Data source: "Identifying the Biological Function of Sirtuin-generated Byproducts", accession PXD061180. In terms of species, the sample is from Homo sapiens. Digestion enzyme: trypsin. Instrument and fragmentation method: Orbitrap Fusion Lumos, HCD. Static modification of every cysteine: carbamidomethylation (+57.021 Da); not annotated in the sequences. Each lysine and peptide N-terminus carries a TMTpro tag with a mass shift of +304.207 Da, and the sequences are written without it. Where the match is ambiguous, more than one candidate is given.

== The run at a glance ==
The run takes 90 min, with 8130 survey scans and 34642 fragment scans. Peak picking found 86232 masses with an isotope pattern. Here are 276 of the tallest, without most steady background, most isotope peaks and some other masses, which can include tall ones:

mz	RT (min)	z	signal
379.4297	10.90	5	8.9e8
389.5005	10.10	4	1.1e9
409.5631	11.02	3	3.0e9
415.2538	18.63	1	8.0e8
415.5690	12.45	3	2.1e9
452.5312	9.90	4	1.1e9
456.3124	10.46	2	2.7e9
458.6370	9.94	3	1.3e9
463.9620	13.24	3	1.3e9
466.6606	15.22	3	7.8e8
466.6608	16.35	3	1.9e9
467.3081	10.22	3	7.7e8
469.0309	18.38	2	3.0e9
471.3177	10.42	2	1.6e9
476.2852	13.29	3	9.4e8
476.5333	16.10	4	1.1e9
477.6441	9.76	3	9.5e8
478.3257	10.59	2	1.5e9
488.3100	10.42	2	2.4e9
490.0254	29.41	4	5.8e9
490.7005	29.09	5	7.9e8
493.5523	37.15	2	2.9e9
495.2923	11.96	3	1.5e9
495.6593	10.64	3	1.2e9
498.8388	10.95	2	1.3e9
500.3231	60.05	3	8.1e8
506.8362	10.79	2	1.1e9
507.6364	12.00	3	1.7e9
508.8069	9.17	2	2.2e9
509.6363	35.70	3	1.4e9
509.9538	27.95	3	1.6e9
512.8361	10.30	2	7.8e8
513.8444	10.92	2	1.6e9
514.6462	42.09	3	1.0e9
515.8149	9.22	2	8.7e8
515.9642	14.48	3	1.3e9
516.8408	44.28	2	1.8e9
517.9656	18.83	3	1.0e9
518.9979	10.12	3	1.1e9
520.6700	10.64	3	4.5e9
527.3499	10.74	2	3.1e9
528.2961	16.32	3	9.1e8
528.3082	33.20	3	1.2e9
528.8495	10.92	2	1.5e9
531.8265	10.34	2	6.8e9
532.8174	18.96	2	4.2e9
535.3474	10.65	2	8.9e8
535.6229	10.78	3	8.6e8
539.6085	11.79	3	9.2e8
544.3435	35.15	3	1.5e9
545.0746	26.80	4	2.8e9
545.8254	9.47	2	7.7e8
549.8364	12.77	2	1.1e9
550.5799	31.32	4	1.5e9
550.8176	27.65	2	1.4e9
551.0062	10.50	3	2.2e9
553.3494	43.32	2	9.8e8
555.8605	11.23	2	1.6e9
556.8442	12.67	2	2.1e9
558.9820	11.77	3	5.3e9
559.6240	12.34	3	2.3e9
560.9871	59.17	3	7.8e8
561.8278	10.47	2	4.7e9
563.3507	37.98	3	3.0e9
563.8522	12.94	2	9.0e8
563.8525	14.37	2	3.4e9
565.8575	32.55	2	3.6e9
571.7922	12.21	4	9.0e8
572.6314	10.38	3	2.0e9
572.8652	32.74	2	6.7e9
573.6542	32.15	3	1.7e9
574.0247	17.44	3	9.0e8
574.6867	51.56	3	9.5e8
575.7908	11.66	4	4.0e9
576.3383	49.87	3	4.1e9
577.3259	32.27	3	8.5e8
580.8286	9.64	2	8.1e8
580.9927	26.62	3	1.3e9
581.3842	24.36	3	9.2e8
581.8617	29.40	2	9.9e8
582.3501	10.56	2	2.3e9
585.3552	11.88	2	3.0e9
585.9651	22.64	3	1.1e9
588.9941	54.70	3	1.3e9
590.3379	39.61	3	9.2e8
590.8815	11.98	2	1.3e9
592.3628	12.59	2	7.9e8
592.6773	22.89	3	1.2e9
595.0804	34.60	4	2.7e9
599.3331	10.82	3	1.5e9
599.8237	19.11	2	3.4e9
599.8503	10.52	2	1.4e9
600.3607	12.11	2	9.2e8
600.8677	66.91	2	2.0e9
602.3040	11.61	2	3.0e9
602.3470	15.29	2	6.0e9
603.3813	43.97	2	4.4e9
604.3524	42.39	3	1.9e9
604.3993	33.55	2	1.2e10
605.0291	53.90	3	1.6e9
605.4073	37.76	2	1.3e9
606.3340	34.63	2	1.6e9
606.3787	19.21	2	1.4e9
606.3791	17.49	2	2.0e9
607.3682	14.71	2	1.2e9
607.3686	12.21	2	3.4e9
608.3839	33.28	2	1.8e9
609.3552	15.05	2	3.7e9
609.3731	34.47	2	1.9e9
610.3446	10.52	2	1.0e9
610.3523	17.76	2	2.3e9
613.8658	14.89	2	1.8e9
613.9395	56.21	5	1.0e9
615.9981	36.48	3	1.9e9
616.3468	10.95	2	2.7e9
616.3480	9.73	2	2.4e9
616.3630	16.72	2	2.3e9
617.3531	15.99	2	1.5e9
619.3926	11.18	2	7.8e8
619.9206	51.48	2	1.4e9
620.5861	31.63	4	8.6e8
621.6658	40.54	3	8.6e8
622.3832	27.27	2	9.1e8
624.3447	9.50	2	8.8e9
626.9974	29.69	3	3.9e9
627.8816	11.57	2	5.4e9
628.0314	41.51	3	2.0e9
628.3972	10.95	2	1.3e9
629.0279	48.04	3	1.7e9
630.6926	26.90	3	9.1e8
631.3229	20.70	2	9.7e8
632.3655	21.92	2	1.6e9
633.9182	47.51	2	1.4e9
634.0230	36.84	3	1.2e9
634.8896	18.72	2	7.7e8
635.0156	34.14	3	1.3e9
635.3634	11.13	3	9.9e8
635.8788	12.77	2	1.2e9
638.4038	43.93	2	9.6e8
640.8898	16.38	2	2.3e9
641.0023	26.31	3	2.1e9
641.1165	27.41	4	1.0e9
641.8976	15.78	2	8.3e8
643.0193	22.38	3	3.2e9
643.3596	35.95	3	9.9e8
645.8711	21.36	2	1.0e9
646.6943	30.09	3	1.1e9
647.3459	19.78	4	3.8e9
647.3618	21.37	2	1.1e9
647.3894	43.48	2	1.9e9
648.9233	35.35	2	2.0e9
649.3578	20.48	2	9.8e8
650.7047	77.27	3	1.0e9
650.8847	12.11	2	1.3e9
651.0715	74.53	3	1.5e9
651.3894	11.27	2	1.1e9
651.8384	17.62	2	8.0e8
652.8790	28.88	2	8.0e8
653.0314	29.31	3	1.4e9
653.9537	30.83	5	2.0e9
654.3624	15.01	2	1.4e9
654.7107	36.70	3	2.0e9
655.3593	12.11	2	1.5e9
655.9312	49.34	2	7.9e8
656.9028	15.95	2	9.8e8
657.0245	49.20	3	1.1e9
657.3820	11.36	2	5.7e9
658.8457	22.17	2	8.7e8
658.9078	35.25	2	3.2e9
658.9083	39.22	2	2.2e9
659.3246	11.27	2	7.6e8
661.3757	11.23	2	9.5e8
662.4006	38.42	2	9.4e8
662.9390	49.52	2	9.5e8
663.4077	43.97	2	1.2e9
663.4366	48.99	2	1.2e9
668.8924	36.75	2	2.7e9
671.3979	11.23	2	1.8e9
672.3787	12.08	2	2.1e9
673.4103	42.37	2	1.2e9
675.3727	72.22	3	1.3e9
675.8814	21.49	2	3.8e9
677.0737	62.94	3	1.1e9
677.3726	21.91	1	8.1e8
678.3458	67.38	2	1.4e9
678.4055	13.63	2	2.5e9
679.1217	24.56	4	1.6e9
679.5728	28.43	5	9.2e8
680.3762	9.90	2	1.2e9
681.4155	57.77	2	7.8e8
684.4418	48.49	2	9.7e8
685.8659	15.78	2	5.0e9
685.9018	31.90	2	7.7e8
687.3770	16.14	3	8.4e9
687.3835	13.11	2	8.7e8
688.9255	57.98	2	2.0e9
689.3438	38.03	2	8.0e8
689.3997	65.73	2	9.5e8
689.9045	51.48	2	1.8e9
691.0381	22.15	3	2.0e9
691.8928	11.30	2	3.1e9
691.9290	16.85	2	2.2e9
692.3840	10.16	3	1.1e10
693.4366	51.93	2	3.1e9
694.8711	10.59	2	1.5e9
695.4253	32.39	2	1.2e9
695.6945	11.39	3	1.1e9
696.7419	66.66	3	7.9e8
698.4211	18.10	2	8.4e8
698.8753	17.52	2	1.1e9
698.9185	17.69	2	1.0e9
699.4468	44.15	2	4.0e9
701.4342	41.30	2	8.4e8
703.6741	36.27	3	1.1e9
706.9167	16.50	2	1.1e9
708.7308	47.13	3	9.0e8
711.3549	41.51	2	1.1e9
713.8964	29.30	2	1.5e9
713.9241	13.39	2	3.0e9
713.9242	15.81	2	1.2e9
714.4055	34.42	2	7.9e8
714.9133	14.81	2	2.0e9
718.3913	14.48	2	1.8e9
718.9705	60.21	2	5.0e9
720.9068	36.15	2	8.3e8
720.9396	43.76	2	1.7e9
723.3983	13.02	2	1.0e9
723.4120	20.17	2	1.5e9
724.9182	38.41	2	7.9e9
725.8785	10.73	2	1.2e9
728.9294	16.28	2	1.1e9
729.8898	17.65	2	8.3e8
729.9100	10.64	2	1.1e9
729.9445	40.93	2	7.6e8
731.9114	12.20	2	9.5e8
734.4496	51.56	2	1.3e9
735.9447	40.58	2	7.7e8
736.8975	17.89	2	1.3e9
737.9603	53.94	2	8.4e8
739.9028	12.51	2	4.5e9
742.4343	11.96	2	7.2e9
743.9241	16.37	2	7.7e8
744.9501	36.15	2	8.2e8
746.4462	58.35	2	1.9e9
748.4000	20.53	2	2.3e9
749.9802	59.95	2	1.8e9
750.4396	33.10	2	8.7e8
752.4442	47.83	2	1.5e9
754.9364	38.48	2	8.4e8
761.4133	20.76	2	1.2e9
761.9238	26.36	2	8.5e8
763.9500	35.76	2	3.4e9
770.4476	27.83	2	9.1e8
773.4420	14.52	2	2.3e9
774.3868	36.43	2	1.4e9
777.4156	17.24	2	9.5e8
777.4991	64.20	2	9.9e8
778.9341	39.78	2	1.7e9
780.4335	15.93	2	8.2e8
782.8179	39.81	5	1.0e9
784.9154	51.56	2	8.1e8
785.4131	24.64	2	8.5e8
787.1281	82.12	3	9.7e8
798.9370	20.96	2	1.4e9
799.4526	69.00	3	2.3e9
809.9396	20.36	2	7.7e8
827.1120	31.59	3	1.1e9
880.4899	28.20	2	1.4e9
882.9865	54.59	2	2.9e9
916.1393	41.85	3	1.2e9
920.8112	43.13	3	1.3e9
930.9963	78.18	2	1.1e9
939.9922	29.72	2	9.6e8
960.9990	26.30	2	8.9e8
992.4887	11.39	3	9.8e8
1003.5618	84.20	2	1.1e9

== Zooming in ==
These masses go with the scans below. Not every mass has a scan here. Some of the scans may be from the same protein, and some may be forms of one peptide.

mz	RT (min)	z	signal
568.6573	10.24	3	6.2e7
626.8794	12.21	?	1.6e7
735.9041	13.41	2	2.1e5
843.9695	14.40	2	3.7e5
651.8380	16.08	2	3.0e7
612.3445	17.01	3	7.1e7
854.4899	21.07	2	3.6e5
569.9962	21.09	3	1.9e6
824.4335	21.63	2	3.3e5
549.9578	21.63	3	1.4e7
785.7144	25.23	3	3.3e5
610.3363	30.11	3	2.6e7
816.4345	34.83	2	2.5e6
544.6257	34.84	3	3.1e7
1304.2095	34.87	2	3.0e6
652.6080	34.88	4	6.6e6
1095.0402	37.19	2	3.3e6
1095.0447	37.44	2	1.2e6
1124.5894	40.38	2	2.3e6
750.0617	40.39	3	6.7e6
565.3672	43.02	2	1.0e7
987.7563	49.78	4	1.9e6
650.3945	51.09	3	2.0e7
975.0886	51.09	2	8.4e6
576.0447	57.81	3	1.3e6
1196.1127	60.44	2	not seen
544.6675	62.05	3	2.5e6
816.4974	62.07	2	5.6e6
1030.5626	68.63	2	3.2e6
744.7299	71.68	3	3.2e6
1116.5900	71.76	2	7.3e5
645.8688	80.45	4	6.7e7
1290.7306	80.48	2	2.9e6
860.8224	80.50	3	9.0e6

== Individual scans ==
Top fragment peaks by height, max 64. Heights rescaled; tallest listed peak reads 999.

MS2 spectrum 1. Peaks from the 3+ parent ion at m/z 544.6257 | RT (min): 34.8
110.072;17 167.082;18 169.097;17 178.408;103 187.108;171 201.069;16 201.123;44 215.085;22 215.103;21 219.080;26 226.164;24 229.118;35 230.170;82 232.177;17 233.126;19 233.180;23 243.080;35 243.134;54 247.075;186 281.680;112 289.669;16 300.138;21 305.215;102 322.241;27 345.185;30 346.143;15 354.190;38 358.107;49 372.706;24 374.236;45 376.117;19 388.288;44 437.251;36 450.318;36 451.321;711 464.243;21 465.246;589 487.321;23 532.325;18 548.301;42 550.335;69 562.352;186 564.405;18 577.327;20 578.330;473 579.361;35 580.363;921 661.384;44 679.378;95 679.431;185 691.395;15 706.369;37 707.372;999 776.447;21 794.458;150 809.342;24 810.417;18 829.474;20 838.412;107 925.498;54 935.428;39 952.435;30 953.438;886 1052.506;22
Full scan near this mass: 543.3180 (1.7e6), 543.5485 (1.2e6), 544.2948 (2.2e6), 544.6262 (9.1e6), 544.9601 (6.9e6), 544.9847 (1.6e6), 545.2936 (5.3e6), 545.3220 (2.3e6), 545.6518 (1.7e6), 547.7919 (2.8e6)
Potential peptides:
1) CLEMDVEK	99%
From: Serine/threonine-protein kinase PAK 2 (PAK2, Q13177) (or a close relative)
Fragment ions: 707.372 = b3+, 580.363 = y2+, 953.438 = b5+, 451.321 = y1+, 465.246 = b1+, 578.330 = b2+, 562.352 = y2-H2O+, 247.075 = MD internal, 679.431 = y3+, 187.108 = DV-CO internal, 794.458 = y4+, 281.680 = y2-H2O++, 838.412 = b4+, 305.215 = whole tag, 679.378 = a3+, 550.335 = a2+, 243.134 = LE internal, 925.498 = y5+, 358.107 = EMD-H2O internal, 201.123 = VE-CO internal, 935.428 = b5-H2O+, 437.251 = a1+, 229.118 = VE internal, 219.080 = MD-CO internal, 226.164 = y1++, 1052.506 = b6+, 215.103 = DV internal, 776.447 = y4-H2O+, 376.117 = EMD internal, 810.417 = a4+, 346.143 = MDV internal

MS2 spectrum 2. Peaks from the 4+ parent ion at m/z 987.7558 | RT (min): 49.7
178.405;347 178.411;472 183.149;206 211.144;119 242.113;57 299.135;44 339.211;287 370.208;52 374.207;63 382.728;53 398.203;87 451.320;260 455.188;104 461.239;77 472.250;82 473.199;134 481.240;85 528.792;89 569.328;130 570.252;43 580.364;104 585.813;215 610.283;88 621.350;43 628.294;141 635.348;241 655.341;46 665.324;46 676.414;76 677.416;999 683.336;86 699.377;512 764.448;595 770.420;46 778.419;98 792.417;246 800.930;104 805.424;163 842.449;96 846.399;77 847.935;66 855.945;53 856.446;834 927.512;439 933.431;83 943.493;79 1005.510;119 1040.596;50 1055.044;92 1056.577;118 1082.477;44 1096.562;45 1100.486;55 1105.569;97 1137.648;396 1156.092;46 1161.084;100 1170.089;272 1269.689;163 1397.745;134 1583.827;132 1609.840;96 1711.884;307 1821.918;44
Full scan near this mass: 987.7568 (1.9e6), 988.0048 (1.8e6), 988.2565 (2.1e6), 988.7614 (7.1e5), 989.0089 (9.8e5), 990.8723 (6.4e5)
Potential peptides: unidentified

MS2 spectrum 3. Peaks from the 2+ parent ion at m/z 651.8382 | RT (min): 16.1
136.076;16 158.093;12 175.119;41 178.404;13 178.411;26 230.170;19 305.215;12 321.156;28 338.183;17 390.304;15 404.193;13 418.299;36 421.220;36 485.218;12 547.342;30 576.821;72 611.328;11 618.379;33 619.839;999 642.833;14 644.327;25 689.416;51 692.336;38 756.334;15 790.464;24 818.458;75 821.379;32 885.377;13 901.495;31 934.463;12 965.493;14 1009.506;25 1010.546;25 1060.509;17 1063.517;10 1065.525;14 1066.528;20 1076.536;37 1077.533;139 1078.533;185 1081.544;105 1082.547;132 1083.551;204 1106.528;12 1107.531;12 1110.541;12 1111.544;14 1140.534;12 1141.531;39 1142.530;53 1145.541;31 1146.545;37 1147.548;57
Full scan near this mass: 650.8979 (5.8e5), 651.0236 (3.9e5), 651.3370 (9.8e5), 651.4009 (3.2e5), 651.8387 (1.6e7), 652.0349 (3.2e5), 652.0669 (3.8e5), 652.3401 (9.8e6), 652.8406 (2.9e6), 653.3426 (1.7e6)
Potential peptides:
1) LEAAEM[Oxidation]YR	90%
From: Uridine 5'-monophosphate synthase (UMPS, P11172)
Fragment ions: 619.839 = precursor-CH4SO++, 818.458 = b5+, 689.416 = b4+, 175.119 = y1+, 692.336 = y6-CH4SO+, 421.220 = y3-CH4SO+, 418.299 = b1+, 618.379 = b3+, 821.379 = y7-CH4SO+, 901.495 = b6-CH4SO+, 547.342 = b2+, 321.156 = y2-NH3+, 790.464 = a5+, 338.183 = y2+, 136.076 = immonium Y, 756.334 = y6+, 390.304 = a1+, 642.833 = precursor-H2O++, 965.493 = b6+, 1111.544 = b7-H2O+ isotope, 885.377 = y7+, 305.215 = whole tag, 485.218 = y3+, 158.093 = y1-NH3+, 1110.541 = b7-H2O+

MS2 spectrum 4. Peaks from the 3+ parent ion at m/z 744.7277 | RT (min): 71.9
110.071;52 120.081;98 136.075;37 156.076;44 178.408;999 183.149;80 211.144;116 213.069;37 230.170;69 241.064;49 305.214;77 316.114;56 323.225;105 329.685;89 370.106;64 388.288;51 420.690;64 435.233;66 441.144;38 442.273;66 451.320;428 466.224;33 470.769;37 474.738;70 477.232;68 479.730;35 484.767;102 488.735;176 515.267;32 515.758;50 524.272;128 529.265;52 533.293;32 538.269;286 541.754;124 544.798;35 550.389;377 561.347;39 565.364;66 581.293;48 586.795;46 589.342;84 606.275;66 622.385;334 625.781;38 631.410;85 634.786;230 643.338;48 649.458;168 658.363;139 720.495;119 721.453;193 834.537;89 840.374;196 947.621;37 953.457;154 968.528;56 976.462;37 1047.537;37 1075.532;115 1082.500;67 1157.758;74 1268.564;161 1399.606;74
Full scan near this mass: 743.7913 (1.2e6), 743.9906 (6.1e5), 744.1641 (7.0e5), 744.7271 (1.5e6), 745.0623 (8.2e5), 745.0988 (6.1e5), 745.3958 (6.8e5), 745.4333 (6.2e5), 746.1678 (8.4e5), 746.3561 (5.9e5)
Potential peptides:
1) EM[Oxidation]SGDLEEGMLAVVK	99%
From: Annexin A11 (ANXA11, P50995)
Fragment ions: 451.320 = y1+, 550.389 = y2+, 840.374 = b5+, 649.458 = y3+, 1268.564 = b9+, 953.457 = b6+, 720.495 = y4+, 305.214 = whole tag, 1399.606 = b10+, 1082.500 = b7+, 316.114 = EEG internal, 581.293 = b2+

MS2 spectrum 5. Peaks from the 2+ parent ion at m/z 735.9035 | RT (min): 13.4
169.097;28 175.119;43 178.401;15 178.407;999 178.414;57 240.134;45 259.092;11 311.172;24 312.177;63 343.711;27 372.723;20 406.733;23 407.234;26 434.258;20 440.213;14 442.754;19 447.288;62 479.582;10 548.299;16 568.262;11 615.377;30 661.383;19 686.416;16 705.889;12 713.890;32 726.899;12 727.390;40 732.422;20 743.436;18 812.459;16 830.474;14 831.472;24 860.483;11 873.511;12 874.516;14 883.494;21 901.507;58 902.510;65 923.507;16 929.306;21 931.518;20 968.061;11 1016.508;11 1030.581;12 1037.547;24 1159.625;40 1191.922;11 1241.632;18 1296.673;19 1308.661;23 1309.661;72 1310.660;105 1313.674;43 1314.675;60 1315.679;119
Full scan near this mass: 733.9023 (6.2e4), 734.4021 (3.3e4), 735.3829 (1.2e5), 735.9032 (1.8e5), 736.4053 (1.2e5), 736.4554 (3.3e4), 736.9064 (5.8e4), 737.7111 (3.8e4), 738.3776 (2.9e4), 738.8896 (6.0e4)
Potential peptides:
1) ENLAQAVEHR	90%
From: Golgin subfamily B member 1 (GOLGB1, Q14789)
Fragment ions: 312.177 = y2+, 175.119 = y1+, 1159.625 = b8+, 727.390 = precursor-NH3++, 1037.547 = y9+, 931.518 = b6+, 732.422 = b4+, 434.258 = b1+, 1296.673 = b9+, 661.383 = b3+, 923.507 = y8+, 548.299 = b2+, 726.899 = precursor-H2O++, 1030.581 = b7+, 860.483 = b5+

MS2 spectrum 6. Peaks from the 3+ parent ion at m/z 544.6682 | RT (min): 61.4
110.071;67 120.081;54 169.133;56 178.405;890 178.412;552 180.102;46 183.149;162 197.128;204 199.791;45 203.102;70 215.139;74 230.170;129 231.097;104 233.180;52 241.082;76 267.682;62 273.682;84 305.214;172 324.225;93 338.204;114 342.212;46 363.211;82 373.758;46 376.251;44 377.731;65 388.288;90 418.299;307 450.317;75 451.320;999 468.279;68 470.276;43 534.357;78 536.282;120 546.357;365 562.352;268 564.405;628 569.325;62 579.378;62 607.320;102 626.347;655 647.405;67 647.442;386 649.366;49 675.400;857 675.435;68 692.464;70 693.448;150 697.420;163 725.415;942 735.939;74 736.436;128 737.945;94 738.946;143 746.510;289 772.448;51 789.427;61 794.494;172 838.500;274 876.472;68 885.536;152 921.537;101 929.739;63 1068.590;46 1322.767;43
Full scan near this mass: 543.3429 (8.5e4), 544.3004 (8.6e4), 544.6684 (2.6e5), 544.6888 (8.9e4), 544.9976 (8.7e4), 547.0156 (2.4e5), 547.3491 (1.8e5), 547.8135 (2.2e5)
Potential peptides:
1) YTGVLTELK	99%
From: Glycine dehydrogenase (decarboxylating), mitochondrial (GLDC, P23378)
Fragment ions: 451.320 = y1+, 725.415 = b4+, 626.347 = b3+, 564.405 = y2+, 838.500 = b5+, 305.214 = whole tag, 794.494 = y4+, 697.420 = a4+, 693.448 = y3+, 921.537 = b6-H2O+, 675.435 = y3-H2O+, 468.279 = b1+, 569.325 = b2+, 1068.590 = b7+

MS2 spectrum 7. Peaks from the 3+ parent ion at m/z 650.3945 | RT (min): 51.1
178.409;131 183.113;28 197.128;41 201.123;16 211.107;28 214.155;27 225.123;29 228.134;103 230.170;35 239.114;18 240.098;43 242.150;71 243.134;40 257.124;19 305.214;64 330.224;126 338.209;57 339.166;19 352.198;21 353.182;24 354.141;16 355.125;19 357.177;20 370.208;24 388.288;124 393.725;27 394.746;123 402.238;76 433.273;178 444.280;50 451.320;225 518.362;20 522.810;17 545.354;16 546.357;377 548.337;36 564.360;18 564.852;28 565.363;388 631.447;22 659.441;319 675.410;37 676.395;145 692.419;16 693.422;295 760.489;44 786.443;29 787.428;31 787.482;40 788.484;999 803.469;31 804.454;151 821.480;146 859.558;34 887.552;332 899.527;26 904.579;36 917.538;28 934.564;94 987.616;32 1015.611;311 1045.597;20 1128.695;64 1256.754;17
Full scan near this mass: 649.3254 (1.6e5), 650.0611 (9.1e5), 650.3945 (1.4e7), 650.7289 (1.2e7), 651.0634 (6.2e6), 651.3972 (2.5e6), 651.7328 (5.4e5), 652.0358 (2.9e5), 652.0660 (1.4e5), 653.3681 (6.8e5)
Potential peptides:
1) QLLEVQLQQNK	99%
From: Golgin subfamily B member 1 (GOLGB1, Q14789)
Fragment ions: 788.484 = b4+, 565.363 = y2+, 546.357 = b2+, 887.552 = b5+, 659.441 = b3+, 1015.611 = b6+, 693.422 = y3+, 451.320 = y1+, 433.273 = b1+, 804.454 = y4-NH3+, 821.480 = y4+, 676.395 = y3-NH3+, 228.134 = VQ internal, 934.564 = y5+, 242.150 = QL internal, 305.214 = whole tag, 1128.695 = b7+, 760.489 = a4+, 243.134 = LE internal, 675.410 = y3-H2O+, 548.337 = y2-NH3+, 859.558 = a5+, 987.616 = a6+, 803.469 = y4-H2O+, 225.123 = LE-H2O internal, 917.538 = y5-NH3+, 214.155 = QL-CO internal, 370.208 = QLQ internal, 631.447 = a3+, 357.177 = EVQ internal, 518.362 = a2+, 1045.597 = y6-NH3+, 257.124 = QQ internal, 339.166 = EVQ-H2O internal, 1256.754 = b8+

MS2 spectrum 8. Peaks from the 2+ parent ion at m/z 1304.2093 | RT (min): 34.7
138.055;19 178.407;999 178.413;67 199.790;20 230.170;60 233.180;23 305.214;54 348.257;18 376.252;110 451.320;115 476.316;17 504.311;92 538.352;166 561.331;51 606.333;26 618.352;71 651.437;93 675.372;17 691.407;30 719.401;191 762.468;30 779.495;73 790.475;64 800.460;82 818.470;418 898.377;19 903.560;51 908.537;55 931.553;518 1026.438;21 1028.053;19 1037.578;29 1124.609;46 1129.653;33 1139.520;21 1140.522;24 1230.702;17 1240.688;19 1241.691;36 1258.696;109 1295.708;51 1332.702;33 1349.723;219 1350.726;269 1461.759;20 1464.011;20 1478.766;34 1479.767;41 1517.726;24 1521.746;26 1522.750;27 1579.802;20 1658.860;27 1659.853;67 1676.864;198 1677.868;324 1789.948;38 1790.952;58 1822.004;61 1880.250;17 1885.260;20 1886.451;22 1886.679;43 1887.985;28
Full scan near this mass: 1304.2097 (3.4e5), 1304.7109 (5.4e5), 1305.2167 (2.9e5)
Potential peptides:
1) AQGGTVLPTEPQSEEQLSK	99%
From: Golgin subfamily B member 1 (GOLGB1, Q14789)
Fragment ions: 931.553 = b7+, 818.470 = b6+, 1677.868 = y12+ isotope, 1350.726 = y9+ isotope, 1349.723 = y9+, 1676.864 = y12+, 719.401 = b5+, 538.352 = y2+, 451.320 = y1+, 376.252 = b1+, 1258.696 = b10+, 651.437 = y3+, 504.311 = b2+, 800.460 = b6-H2O+, 779.495 = y4+, 618.352 = b4+, 1659.853 = y12-NH3+, 790.475 = a6+, 1790.952 = y13+ isotope, 908.537 = y5+, 305.214 = whole tag, 561.331 = b3+, 1295.708 = precursor-NH3++, 903.560 = a7+, 1124.609 = y7+, 1479.767 = y10+ isotope, 1789.948 = y13+, 1478.766 = y10+, 1332.702 = y9-NH3+, 1129.653 = b9+, 691.407 = a5+, 762.468 = y4-NH3+, 1037.578 = y6+, 1658.860 = y12-H2O+, 1579.802 = y11+, 1240.688 = b10-H2O+, 348.257 = a1+, 675.372 = y9++, 476.316 = a2+, 1230.702 = a10+

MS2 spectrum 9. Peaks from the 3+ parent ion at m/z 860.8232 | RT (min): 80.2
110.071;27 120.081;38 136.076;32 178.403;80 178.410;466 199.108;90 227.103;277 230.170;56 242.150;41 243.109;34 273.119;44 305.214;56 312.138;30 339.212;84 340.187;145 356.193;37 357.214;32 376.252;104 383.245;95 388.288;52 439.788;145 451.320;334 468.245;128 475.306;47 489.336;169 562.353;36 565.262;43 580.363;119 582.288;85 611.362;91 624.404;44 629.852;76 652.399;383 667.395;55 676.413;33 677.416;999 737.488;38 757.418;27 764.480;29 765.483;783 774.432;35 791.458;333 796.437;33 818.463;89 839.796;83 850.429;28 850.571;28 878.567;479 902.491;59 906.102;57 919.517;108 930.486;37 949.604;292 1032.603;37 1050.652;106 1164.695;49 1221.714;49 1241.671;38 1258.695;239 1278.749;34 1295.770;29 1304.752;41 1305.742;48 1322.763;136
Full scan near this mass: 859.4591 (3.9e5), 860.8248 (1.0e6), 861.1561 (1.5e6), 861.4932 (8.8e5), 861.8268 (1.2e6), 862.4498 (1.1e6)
Potential peptides:
1) ALYLIATNGTPELQNPEK	99%
From: Serine/threonine-protein kinase PAK 2 (PAK2, Q13177) (or a close relative)
Fragment ions: 677.416 = y3+, 765.483 = b4+, 878.567 = b5+, 652.399 = b3+, 451.320 = y1+, 791.458 = y4+, 949.604 = b6+, 227.103 = PE internal, 1258.695 = y8+, 489.336 = b2+, 340.187 = PEL internal, 1322.763 = b10+, 468.245 = PELQ internal, 580.363 = y2+, 919.517 = y5+, 1050.652 = b7+, 376.252 = b1+, 199.108 = TP internal, 582.288 = PELQN internal, 339.212 = y3++, 629.852 = y8++, 902.491 = y5-NH3+, 305.214 = whole tag, 1164.695 = b8+, 1221.714 = b9+, 1305.742 = b10-NH3+, 273.119 = TNG internal, 624.404 = a3+, 1304.752 = b10-H2O+, 242.150 = LQ internal, 1241.671 = y8-NH3+, 737.488 = a4+, 356.193 = LQN internal, 1032.603 = y6+, 562.353 = y2-H2O+, 774.432 = y4-NH3+, 243.109 = QN internal, 136.076 = immonium Y, 850.571 = a5+

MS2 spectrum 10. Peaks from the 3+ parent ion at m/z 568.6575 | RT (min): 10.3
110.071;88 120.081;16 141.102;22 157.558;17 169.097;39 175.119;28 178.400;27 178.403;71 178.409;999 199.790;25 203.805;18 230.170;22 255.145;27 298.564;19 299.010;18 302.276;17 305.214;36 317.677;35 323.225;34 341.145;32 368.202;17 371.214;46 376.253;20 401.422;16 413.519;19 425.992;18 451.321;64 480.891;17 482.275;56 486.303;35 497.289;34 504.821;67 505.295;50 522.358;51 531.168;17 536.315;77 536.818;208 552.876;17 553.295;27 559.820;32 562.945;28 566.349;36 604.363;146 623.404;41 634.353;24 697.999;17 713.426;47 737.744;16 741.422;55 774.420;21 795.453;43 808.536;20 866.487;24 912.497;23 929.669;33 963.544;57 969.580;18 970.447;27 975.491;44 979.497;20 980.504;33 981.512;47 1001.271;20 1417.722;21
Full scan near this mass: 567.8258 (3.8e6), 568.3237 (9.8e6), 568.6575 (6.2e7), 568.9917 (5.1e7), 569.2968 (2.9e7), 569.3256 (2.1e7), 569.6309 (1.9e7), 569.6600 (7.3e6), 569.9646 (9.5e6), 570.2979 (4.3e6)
Potential peptides:
1) AEVHPAGDTAK	99%
From: Golgin subfamily B member 1 (GOLGB1, Q14789)
Fragment ions: 604.363 = b3+, 110.071 = immonium H, 451.321 = y1+, 963.544 = y7+, 482.275 = y7++, 741.422 = b4+, 522.358 = y2+, 505.295 = b2+, 713.426 = a4+, 371.214 = b4++, 795.453 = y5+, 623.404 = y3+, 305.214 = whole tag, 341.145 = PAGD internal, 866.487 = y6+, 376.253 = b1+

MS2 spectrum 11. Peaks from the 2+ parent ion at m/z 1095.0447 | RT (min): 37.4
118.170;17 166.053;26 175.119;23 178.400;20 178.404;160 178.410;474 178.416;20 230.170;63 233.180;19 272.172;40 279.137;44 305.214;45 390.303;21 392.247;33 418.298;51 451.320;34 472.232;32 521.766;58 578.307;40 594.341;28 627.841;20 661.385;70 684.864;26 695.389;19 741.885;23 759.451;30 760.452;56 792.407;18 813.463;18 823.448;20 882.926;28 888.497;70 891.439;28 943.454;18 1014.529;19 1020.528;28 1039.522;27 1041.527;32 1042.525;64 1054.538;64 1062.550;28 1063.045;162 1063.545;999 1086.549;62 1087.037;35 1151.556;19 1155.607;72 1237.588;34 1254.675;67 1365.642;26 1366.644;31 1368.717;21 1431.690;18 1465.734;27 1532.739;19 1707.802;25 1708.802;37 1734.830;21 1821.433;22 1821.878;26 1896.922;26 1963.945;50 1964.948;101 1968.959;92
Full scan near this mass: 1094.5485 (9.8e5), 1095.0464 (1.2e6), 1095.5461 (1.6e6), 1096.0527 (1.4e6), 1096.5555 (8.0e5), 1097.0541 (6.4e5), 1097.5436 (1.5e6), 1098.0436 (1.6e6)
Potential peptides:
1) STTTQTDM[Oxidation]DENILFPR	90%
From: Protein FAM83D (FAM83D, Q9H4H8)
Fragment ions: 1063.045 = precursor-CH4SO++, 888.497 = y7+, 305.214 = whole tag, 272.172 = y2+, 1237.588 = b9-CH4SO+, 392.247 = b1+, 759.451 = y6+, 594.341 = b3+, 1039.522 = b7+, 175.119 = y1+, 823.448 = b5+, 695.389 = b4+

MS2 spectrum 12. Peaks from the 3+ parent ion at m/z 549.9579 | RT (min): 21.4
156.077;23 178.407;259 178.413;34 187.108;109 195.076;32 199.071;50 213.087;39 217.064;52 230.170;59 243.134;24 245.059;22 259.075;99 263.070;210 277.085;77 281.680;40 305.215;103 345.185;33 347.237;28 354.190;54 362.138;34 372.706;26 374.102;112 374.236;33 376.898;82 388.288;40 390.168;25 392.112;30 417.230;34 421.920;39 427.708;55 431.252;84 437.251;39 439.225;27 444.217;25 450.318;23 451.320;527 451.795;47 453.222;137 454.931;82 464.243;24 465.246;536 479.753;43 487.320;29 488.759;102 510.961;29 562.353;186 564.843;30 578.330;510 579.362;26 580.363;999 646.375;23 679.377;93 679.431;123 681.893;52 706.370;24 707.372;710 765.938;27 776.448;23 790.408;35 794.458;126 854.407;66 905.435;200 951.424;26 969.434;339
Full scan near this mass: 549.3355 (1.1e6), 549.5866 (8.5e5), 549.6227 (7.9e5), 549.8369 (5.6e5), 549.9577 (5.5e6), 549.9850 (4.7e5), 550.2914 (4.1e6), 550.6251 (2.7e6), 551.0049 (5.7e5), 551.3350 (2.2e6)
Compared with scan 1, this peptide measures about 16.00 Da heavier. Shared peaks include that scan's b1+, b2+, b3+, y1+, y2+, y3+ and y4+. Shifted by that mass: scan 1's b4+ to 854.407, b5+ to 969.434.
Potential peptides:
1) CLEM[Oxidation]DVEK	99%
From: Serine/threonine-protein kinase PAK 2 (PAK2, Q13177) (or a close relative)
Fragment ions: 580.363 = y2+, 707.372 = b3+, 465.246 = b1+, 451.320 = y1+, 578.330 = b2+, 969.434 = b5+, 263.070 = M[Oxidation]D internal, 905.435 = b5-CH4SO+, 562.353 = y2-H2O+, 794.458 = y4+, 679.431 = y3+, 374.102 = EM[Oxidation]D-H2O internal, 305.215 = whole tag, 259.075 = EM[Oxidation]-H2O internal, 679.377 = a3+, 277.085 = EM[Oxidation] internal, 854.407 = b4+, 281.680 = y2-H2O++, 437.251 = a1+, 790.408 = b4-CH4SO+, 362.138 = M[Oxidation]DV internal, 392.112 = EM[Oxidation]D internal, 951.424 = b5-H2O+, 390.168 = LEM[Oxidation] internal, 243.134 = LE internal, 776.448 = y4-H2O+

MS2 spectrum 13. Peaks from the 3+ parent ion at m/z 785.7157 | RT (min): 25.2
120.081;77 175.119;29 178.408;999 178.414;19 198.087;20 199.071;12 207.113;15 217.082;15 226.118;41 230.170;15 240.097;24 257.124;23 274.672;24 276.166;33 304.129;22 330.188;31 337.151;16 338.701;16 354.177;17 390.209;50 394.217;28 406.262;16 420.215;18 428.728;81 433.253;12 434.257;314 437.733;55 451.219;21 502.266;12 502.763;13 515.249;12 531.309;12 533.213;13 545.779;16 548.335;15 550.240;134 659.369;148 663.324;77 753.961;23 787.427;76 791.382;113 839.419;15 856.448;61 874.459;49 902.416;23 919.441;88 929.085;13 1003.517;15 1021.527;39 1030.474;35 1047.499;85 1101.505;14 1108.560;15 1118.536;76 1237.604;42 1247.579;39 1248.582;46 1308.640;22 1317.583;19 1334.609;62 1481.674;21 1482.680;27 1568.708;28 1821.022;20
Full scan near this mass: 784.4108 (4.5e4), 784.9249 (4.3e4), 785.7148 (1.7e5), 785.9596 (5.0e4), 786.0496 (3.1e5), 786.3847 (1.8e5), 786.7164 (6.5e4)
Potential peptides:
1) EPQQSFSEAQQQLCNTR	99%
From: Golgin subfamily B member 1 (GOLGB1, Q14789)
Fragment ions: 434.257 = b1+, 659.369 = b3+, 550.240 = y4+, 791.382 = y6+, 919.441 = y7+, 1047.499 = y8+, 663.324 = y5+, 120.081 = immonium F, 1118.536 = y9+, 787.427 = b4+, 1334.609 = y11+, 856.448 = b5-H2O+, 390.209 = y3+, 874.459 = b5+, 1248.582 = y10+ isotope, 1237.604 = b8+, 226.118 = PQ internal, 1247.579 = y10+, 1021.527 = b6+, 1030.474 = y8-NH3+, 276.166 = y2+, 175.119 = y1+, 1568.708 = y13+, 1482.680 = y12+ isotope, 257.124 = QQ internal, 902.416 = y7-NH3+, 1308.640 = b9+, 1481.674 = y12+, 451.219 = y7-H2O++, 1317.583 = y11-NH3+, 354.177 = PQQ internal, 406.262 = a1+, 217.082 = SE internal, 1003.517 = b6-H2O+, 1108.560 = b7+, 1101.505 = y9-NH3+, 533.213 = y4-NH3+, 531.309 = b2+, 199.071 = SE-H2O internal, 515.249 = y8-H2O++

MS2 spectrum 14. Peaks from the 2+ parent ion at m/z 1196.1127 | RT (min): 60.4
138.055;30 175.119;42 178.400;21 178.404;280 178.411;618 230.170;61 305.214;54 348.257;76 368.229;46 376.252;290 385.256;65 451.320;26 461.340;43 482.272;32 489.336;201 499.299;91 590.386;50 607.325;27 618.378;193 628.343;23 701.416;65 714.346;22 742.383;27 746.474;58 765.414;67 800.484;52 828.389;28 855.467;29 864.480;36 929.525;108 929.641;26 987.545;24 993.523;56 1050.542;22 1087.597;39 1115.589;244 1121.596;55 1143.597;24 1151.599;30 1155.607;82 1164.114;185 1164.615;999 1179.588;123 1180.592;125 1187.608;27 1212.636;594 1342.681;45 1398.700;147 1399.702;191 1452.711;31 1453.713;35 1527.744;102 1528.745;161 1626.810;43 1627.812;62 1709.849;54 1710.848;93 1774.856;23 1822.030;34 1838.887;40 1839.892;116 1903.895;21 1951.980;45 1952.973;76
Potential peptides:
1) AIEM[Oxidation]VEGEPPYLNENPLR	99%
From: Serine/threonine-protein kinase PAK 2 (PAK2, Q13177) (or a close relative)
Fragment ions: 1212.636 = y10+, 376.252 = b1+, 1115.589 = y9+, 489.336 = b2+, 618.378 = b3+, 1399.702 = y12+ isotope, 1164.114 = precursor-CH4SO++, 1528.745 = y13+ isotope, 1398.700 = y12+, 1180.592 = b8+ isotope, 1179.588 = b8+, 929.525 = b6-CH4SO+, 1527.744 = y13+, 1710.848 = y15-CH4SO+ isotope, 499.299 = y4+, 1952.973 = y17-CH4SO+ isotope, 348.257 = a1+, 765.414 = b4+, 385.256 = y3+, 701.416 = b4-CH4SO+, 1627.812 = y14+ isotope, 993.523 = b6+, 1709.849 = y15-CH4SO+, 305.214 = whole tag, 800.484 = b5-CH4SO+, 590.386 = a3+, 368.229 = y3-NH3+, 1951.980 = y17-CH4SO+, 461.340 = a2+, 1626.810 = y14+, 175.119 = y1+, 1838.887 = y16-CH4SO+, 864.480 = b5+, 482.272 = y4-NH3+, 1151.599 = a8+, 855.467 = y7+, 1187.608 = precursor-NH3++, 742.383 = y6+, 628.343 = y5+, 1050.542 = b7+, 714.346 = PPYLNE internal

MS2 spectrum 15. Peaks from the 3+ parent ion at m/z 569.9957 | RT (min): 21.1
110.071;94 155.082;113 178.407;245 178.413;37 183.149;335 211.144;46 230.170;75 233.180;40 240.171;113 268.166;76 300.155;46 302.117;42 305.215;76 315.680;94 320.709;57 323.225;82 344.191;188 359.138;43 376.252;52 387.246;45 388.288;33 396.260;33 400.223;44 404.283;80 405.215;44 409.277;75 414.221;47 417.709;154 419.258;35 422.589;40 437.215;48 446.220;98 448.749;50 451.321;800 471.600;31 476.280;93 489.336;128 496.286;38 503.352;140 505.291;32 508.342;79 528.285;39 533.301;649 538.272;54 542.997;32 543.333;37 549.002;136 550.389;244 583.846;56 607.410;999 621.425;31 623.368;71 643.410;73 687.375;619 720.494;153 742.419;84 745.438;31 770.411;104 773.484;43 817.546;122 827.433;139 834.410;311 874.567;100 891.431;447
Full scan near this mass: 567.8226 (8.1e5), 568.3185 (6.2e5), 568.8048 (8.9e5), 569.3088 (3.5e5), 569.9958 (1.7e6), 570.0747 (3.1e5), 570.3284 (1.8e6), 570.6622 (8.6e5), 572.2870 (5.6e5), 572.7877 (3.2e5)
Potential peptides:
1) GGGGPGM[Oxidation]GPIGVK	99%
From: Glycine dehydrogenase (decarboxylating), mitochondrial (GLDC, P23378)
Fragment ions: 607.410 = y3+, 451.321 = y1+, 533.301 = b4+, 687.375 = b6+, 891.431 = b8+, 183.149 = PI-CO internal, 834.410 = b7+, 550.389 = y2+, 720.494 = y4+, 827.433 = b8-CH4SO+, 817.546 = y5+, 155.082 = GP internal, 770.411 = b7-CH4SO+, 874.567 = y6+, 476.280 = b3+, 268.166 = GPI internal, 305.215 = whole tag, 409.277 = y5++, 211.144 = PI internal, 359.138 = GPGM[Oxidation] internal, 302.117 = PGM[Oxidation] internal, 419.258 = b2+

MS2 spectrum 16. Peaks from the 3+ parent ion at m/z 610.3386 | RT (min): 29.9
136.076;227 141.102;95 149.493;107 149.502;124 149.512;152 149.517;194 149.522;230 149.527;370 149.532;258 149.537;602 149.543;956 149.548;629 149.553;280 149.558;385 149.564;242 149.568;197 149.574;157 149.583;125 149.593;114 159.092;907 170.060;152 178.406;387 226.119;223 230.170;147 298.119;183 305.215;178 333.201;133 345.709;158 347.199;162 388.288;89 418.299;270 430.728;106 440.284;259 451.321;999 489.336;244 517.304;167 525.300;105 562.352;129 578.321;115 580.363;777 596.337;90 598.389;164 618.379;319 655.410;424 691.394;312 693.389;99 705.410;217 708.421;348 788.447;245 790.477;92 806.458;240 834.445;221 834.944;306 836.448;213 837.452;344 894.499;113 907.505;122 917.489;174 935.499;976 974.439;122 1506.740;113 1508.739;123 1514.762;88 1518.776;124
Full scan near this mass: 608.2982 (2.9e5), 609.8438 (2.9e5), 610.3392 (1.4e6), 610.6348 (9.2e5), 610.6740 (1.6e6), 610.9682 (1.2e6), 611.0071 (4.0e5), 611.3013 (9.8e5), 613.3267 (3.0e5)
Potential peptides:
1) IAESTEWQEK	99%
From: Golgin subfamily B member 1 (GOLGB1, Q14789)
Fragment ions: 451.321 = y1+, 935.499 = b6+, 159.092 = immonium W, 580.363 = y2+, 708.421 = y3+, 618.379 = b3+, 691.394 = y3-NH3+, 418.299 = b1+, 788.447 = b5-H2O+, 489.336 = b2+, 806.458 = b5+, 705.410 = b4+, 305.215 = whole tag, 917.489 = b6-H2O+, 345.709 = y3-H2O++, 562.352 = y2-H2O+, 907.505 = a6+, 894.499 = y4+

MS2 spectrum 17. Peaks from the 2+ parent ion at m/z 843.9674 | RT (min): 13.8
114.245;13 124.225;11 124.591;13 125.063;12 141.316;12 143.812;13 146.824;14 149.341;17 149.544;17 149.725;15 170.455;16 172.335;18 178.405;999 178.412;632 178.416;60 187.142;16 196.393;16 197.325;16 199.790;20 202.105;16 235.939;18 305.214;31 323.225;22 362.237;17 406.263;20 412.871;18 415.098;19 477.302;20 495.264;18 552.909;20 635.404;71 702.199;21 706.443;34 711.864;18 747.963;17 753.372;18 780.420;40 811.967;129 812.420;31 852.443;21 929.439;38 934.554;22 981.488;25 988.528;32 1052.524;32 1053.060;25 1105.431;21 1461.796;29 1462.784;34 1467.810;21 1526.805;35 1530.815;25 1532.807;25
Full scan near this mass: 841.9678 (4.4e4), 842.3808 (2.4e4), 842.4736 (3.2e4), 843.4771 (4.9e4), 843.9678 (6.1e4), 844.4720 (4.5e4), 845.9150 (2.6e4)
Potential peptides:
1) TAM[Oxidation]EVEAPSK	75%
2) anything else	25%
From: Uncharacterized protein C11orf98 (C11orf98, E9PRG8), if the peptide is right
Fragment ions: 811.967 = precursor-CH4SO++, 635.404 = y3+, 706.443 = y4+, 988.528 = b7-CH4SO+, 1052.524 = b7+, 305.214 = whole tag, 981.488 = b6+, 934.554 = y6+, 852.443 = b5+, 477.302 = b2+, 406.263 = b1+, 753.372 = b4+

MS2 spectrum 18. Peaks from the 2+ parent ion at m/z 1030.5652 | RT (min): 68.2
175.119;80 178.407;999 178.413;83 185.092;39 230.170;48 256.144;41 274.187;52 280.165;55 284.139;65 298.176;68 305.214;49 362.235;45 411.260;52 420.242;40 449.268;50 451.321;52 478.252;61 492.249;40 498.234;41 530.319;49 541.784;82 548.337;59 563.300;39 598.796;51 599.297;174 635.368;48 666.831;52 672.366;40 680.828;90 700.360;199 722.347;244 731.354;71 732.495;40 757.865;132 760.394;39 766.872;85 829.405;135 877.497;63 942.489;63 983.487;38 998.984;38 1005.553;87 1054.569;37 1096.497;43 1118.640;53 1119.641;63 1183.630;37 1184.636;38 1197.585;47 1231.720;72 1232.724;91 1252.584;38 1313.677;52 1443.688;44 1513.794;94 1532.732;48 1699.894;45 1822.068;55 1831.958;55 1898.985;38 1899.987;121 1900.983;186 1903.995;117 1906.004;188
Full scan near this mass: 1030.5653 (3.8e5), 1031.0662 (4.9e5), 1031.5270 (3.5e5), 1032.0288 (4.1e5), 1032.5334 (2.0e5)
Potential peptides:
1) GSVSLEQILPAEEEVR	99%
From: Dual specificity protein phosphatase 4 (DUSP4, Q13115)
Fragment ions: 829.405 = y7+, 1232.724 = b9+ isotope, 1005.553 = b7+, 175.119 = y1+, 1231.720 = b9+, 942.489 = y8+, 877.497 = b6+, 1119.641 = b8+ isotope, 548.337 = b3+, 1118.640 = b8+, 274.187 = y2+, 449.268 = b2+, 305.214 = whole tag, 635.368 = b4+, 362.235 = b1+, 1184.636 = y10+ isotope, 1183.630 = y10+

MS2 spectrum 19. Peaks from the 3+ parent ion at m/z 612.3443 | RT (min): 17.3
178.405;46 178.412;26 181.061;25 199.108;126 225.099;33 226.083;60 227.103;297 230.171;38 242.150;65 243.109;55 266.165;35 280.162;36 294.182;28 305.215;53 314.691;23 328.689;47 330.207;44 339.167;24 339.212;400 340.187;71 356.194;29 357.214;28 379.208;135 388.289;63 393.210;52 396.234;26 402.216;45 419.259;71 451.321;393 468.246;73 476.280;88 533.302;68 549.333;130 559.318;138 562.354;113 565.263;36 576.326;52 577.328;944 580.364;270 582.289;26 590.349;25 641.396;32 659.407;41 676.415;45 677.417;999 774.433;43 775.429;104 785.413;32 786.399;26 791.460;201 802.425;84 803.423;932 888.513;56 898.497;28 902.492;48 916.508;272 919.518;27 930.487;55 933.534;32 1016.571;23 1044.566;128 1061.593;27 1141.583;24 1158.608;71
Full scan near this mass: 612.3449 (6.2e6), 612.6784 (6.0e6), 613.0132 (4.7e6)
Compared with scan 9, the neutral mass is about 745.44 Da lighter. Recurring here: that scan's y1+, y2+, y3+, y3++, y4+ and y5+. Shifted by that mass: scan 9's b8+ to 419.259 (b1+ here), b9+ to 476.280 (b2+ here), b10+ to 577.328 (b3+ here).
Potential peptides:
1) NGTPELQNPEK	99%
From: Serine/threonine-protein kinase PAK 2 (PAK2, Q13177) (or a close relative)
Fragment ions: 677.417 = y3+, 577.328 = b3+, 803.423 = b5+, 339.212 = y3++, 451.321 = y1+, 227.103 = PE internal, 916.508 = b6+, 580.364 = y2+, 791.460 = y4+, 559.318 = b3-H2O+, 549.333 = a3+, 1044.566 = b7+, 199.108 = TP internal, 562.354 = y2-H2O+, 775.429 = a5+, 476.280 = b2+, 468.246 = PELQ internal, 419.259 = b1+, 340.187 = PEL internal, 1158.608 = b8+, 242.150 = LQ internal, 888.513 = a6+, 243.109 = QN internal, 305.215 = whole tag, 902.492 = y5-NH3+, 330.207 = y3-H2O++, 774.433 = y4-NH3+, 659.407 = y3-H2O+, 785.413 = b5-H2O+, 356.194 = LQN internal, 898.497 = b6-H2O+, 919.518 = y5+, 582.289 = PELQN internal, 786.399 = b5-NH3+, 396.234 = y4++, 1141.583 = b8-NH3+, 1016.571 = a7+

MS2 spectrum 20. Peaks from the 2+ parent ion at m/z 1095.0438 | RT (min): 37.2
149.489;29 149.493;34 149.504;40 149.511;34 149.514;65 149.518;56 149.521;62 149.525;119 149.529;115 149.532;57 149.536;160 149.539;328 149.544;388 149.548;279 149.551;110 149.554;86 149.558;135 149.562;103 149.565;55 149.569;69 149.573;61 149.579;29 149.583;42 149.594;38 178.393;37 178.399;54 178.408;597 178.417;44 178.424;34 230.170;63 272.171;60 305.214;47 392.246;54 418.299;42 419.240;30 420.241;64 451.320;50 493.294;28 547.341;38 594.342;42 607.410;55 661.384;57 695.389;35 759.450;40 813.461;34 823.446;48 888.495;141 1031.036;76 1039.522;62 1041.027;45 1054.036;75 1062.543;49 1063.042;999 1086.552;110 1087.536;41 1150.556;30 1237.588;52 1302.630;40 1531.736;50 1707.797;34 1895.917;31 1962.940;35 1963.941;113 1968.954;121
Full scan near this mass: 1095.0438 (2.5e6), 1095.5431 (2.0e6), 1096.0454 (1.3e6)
Same precursor as scan 11 and at about the same time. The peaks in common include that scan's b1+, b3+, b4+, b5+, b7+, y2+, y6+ and y7+.
Potential peptides:
1) STTTQTDM[Oxidation]DENILFPR	90%
From: Protein FAM83D (FAM83D, Q9H4H8)
Fragment ions: 1063.042 = precursor-CH4SO++, 888.495 = y7+, 1086.552 = y9-CH4SO+, 1039.522 = b7+, 272.171 = y2+, 392.246 = b1+, 1237.588 = b9-CH4SO+, 1531.736 = y13-CH4SO+, 823.446 = b5+, 305.214 = whole tag, 594.342 = b3+, 759.450 = y6+, 1302.630 = y11-CH4SO+, 695.389 = b4+, 419.240 = y3+, 1150.556 = y9+, 493.294 = b2+

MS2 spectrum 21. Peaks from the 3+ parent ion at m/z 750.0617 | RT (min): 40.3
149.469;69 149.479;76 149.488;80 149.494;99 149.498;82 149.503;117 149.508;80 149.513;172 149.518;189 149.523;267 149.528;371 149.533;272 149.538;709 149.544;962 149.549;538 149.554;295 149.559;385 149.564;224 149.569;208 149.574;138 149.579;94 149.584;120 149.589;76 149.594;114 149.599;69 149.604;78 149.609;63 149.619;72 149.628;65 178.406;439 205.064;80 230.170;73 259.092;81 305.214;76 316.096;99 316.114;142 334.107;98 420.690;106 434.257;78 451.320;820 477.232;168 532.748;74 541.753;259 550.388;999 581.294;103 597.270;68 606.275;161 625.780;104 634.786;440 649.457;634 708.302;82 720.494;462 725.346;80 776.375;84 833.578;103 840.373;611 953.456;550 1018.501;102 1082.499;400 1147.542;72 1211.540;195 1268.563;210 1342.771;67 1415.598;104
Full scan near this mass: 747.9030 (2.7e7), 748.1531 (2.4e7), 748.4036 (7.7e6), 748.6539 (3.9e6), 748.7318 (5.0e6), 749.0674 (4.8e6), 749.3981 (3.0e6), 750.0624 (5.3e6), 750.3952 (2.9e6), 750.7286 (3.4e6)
Against scan 4, this peptide measures about 16.00 Da heavier. The peaks in common include scan 4's b5+, b6+, b7+, b9+, y1+, y2+, y3+ and y4+. Moved by the same mass: scan 4's b10+ to 1415.598.
Potential peptides:
1) EM[Oxidation]SGDLEEGM[Oxidation]LAVVK	99%
From: Annexin A11 (ANXA11, P50995)
Fragment ions: 550.388 = y2+, 451.320 = y1+, 649.457 = y3+, 840.373 = b5+, 953.456 = b6+, 720.494 = y4+, 1082.499 = b7+, 1268.563 = b9+, 1211.540 = b8+, 316.114 = EEG internal, 1415.598 = b10+, 833.578 = y5+, 581.294 = b2+, 1018.501 = b7-CH4SO+, 316.096 = EGM[Oxidation]-H2O internal, 334.107 = EGM[Oxidation] internal, 776.375 = b5-CH4SO+, 725.346 = b4+, 434.257 = b1+, 305.214 = whole tag, 1147.542 = b8-CH4SO+

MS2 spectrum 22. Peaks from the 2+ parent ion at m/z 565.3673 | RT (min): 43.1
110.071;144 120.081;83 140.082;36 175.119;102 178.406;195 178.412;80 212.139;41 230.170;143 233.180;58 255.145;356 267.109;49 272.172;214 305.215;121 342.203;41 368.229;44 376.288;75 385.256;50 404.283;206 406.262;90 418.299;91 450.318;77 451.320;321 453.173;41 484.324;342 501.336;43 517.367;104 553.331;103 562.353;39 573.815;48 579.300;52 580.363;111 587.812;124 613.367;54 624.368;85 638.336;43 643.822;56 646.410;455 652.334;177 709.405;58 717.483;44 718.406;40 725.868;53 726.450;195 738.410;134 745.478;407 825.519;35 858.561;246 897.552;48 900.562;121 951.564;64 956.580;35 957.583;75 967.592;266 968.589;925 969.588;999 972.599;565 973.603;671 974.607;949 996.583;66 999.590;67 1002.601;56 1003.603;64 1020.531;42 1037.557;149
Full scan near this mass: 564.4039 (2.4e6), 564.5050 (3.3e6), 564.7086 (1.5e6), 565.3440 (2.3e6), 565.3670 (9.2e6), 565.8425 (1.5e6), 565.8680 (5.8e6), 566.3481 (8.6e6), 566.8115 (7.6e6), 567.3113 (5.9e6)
Potential peptides:
1) VIEVLPR	99%
From: Selenide, water dikinase 2 (SEPHS2, Q99611)
Fragment ions: 646.410 = b3+, 745.478 = b4+, 255.145 = y2-NH3+, 484.324 = y4+, 858.561 = b5+, 272.172 = y2+, 404.283 = b1+, 726.450 = y6+, 305.215 = whole tag, 517.367 = b2+, 175.119 = y1+, 376.288 = a1+, 613.367 = y5+, 385.256 = y3+, 368.229 = y3-NH3+, 717.483 = a4+, 342.203 = IEV internal

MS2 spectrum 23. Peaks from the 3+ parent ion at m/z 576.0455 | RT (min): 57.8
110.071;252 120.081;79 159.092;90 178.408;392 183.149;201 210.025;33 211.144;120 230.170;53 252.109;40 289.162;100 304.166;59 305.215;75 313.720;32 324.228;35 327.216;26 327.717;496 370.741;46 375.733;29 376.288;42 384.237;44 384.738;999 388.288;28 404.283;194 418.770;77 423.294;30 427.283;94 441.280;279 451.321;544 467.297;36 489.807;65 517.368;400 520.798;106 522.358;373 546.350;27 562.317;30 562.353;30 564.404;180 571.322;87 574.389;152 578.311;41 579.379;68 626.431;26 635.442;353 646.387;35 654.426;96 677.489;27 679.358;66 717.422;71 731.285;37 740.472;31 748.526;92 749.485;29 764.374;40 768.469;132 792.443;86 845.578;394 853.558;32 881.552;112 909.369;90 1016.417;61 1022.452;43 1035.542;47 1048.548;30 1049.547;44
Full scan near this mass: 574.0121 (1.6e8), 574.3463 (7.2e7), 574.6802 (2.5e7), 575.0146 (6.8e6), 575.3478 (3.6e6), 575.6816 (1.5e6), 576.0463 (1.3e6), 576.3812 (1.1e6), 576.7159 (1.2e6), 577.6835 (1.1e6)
Potential peptides:
1) VIHNLPIIAK	99%
From: Selenide, water dikinase 2 (SEPHS2, Q99611)
Fragment ions: 384.738 = b4++, 451.321 = y1+, 327.717 = b3++, 517.368 = b2+, 845.578 = y5+, 522.358 = y2+, 635.442 = y3+, 441.280 = b5++, 110.071 = immonium H, 183.149 = LP-CO internal, 404.283 = b1+, 768.469 = b4+, 211.144 = LP internal, 881.552 = b5+, 654.426 = b3+, 748.526 = y4+, 305.215 = whole tag, 489.807 = b6++, 376.288 = a1+, 252.109 = HN internal, 324.228 = LPI internal, 853.558 = a5+, 740.472 = a4+, 423.294 = y5++, 375.733 = b4-H2O++, 546.350 = b7++, 626.431 = a3+

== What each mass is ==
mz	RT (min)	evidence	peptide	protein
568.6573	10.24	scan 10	AEVHPAGDTAK	GOLGB1
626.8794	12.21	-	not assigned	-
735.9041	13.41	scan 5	ENLAQAVEHR	GOLGB1
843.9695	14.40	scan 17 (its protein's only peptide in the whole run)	TAM[Oxidation]EVEAPSK (uncertain)	C11orf98, if the peptide is right (rests on one peptide)
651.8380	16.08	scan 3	LEAAEM[Oxidation]YR	UMPS
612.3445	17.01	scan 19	NGTPELQNPEK	PAK2 (or a close relative)
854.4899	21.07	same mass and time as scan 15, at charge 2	GGGGPGM[Oxidation]GPIGVK	GLDC
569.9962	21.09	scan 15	GGGGPGM[Oxidation]GPIGVK	GLDC
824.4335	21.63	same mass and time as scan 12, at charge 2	CLEM[Oxidation]DVEK	PAK2 (or a close relative)
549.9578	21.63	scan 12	CLEM[Oxidation]DVEK	PAK2 (or a close relative)
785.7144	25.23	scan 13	EPQQSFSEAQQQLCNTR	GOLGB1
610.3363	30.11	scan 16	IAESTEWQEK	GOLGB1
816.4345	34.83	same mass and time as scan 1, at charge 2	CLEMDVEK	PAK2 (or a close relative)
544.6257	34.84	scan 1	CLEMDVEK	PAK2 (or a close relative)
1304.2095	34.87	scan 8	AQGGTVLPTEPQSEEQLSK	GOLGB1
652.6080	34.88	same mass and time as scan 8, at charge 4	AQGGTVLPTEPQSEEQLSK	GOLGB1
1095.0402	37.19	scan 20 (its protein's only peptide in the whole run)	STTTQTDM[Oxidation]DENILFPR	FAM83D (rests on one peptide)
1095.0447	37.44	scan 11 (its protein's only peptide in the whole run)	STTTQTDM[Oxidation]DENILFPR	FAM83D (rests on one peptide)
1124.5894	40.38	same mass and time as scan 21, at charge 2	EM[Oxidation]SGDLEEGM[Oxidation]LAVVK	ANXA11
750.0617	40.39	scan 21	EM[Oxidation]SGDLEEGM[Oxidation]LAVVK	ANXA11
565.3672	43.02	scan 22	VIEVLPR	SEPHS2
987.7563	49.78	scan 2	not assigned	-
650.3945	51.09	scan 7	QLLEVQLQQNK	GOLGB1
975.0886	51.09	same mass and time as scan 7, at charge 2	QLLEVQLQQNK	GOLGB1
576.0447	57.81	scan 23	VIHNLPIIAK	SEPHS2
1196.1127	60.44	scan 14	AIEM[Oxidation]VEGEPPYLNENPLR	PAK2 (or a close relative)
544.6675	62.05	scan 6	YTGVLTELK	GLDC
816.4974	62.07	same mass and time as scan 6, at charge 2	YTGVLTELK	GLDC
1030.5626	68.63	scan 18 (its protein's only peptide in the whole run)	GSVSLEQILPAEEEVR	DUSP4 (rests on one peptide)
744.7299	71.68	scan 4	EM[Oxidation]SGDLEEGMLAVVK	ANXA11
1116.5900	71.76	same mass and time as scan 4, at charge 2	EM[Oxidation]SGDLEEGMLAVVK	ANXA11
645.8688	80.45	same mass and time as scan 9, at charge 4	ALYLIATNGTPELQNPEK	PAK2 (or a close relative)
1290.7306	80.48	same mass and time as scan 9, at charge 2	ALYLIATNGTPELQNPEK	PAK2 (or a close relative)
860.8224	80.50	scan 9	ALYLIATNGTPELQNPEK	PAK2 (or a close relative)

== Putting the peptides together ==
- Scans 1, 9, 12, 14 and 19: 4 peptides of Serine/threonine-protein kinase PAK 2 (PAK2, Q13177). These scans cover residues 433-468 and 480-487 of its 524 residues. Each could also come from a close relative.
- Scans 5, 7, 8, 10, 13 and 16: 6 peptides of Golgin subfamily B member 1 (GOLGB1, Q14789). These scans cover residues 116-134, 1598-1607, 1701-1711, 2061-2070, 2553-2563 and 3131-3147 of its 3259 residues.
- Scans 6 and 15: 2 peptides of Glycine dehydrogenase (decarboxylating), mitochondrial (GLDC, P23378). These scans cover residues 239-247 and 761-773 of its 1020 residues.
- Scans 22 and 23: 2 peptides of Selenide, water dikinase 2 (SEPHS2, Q99611). These scans cover residues 340-349 and 422-428 of its 448 residues.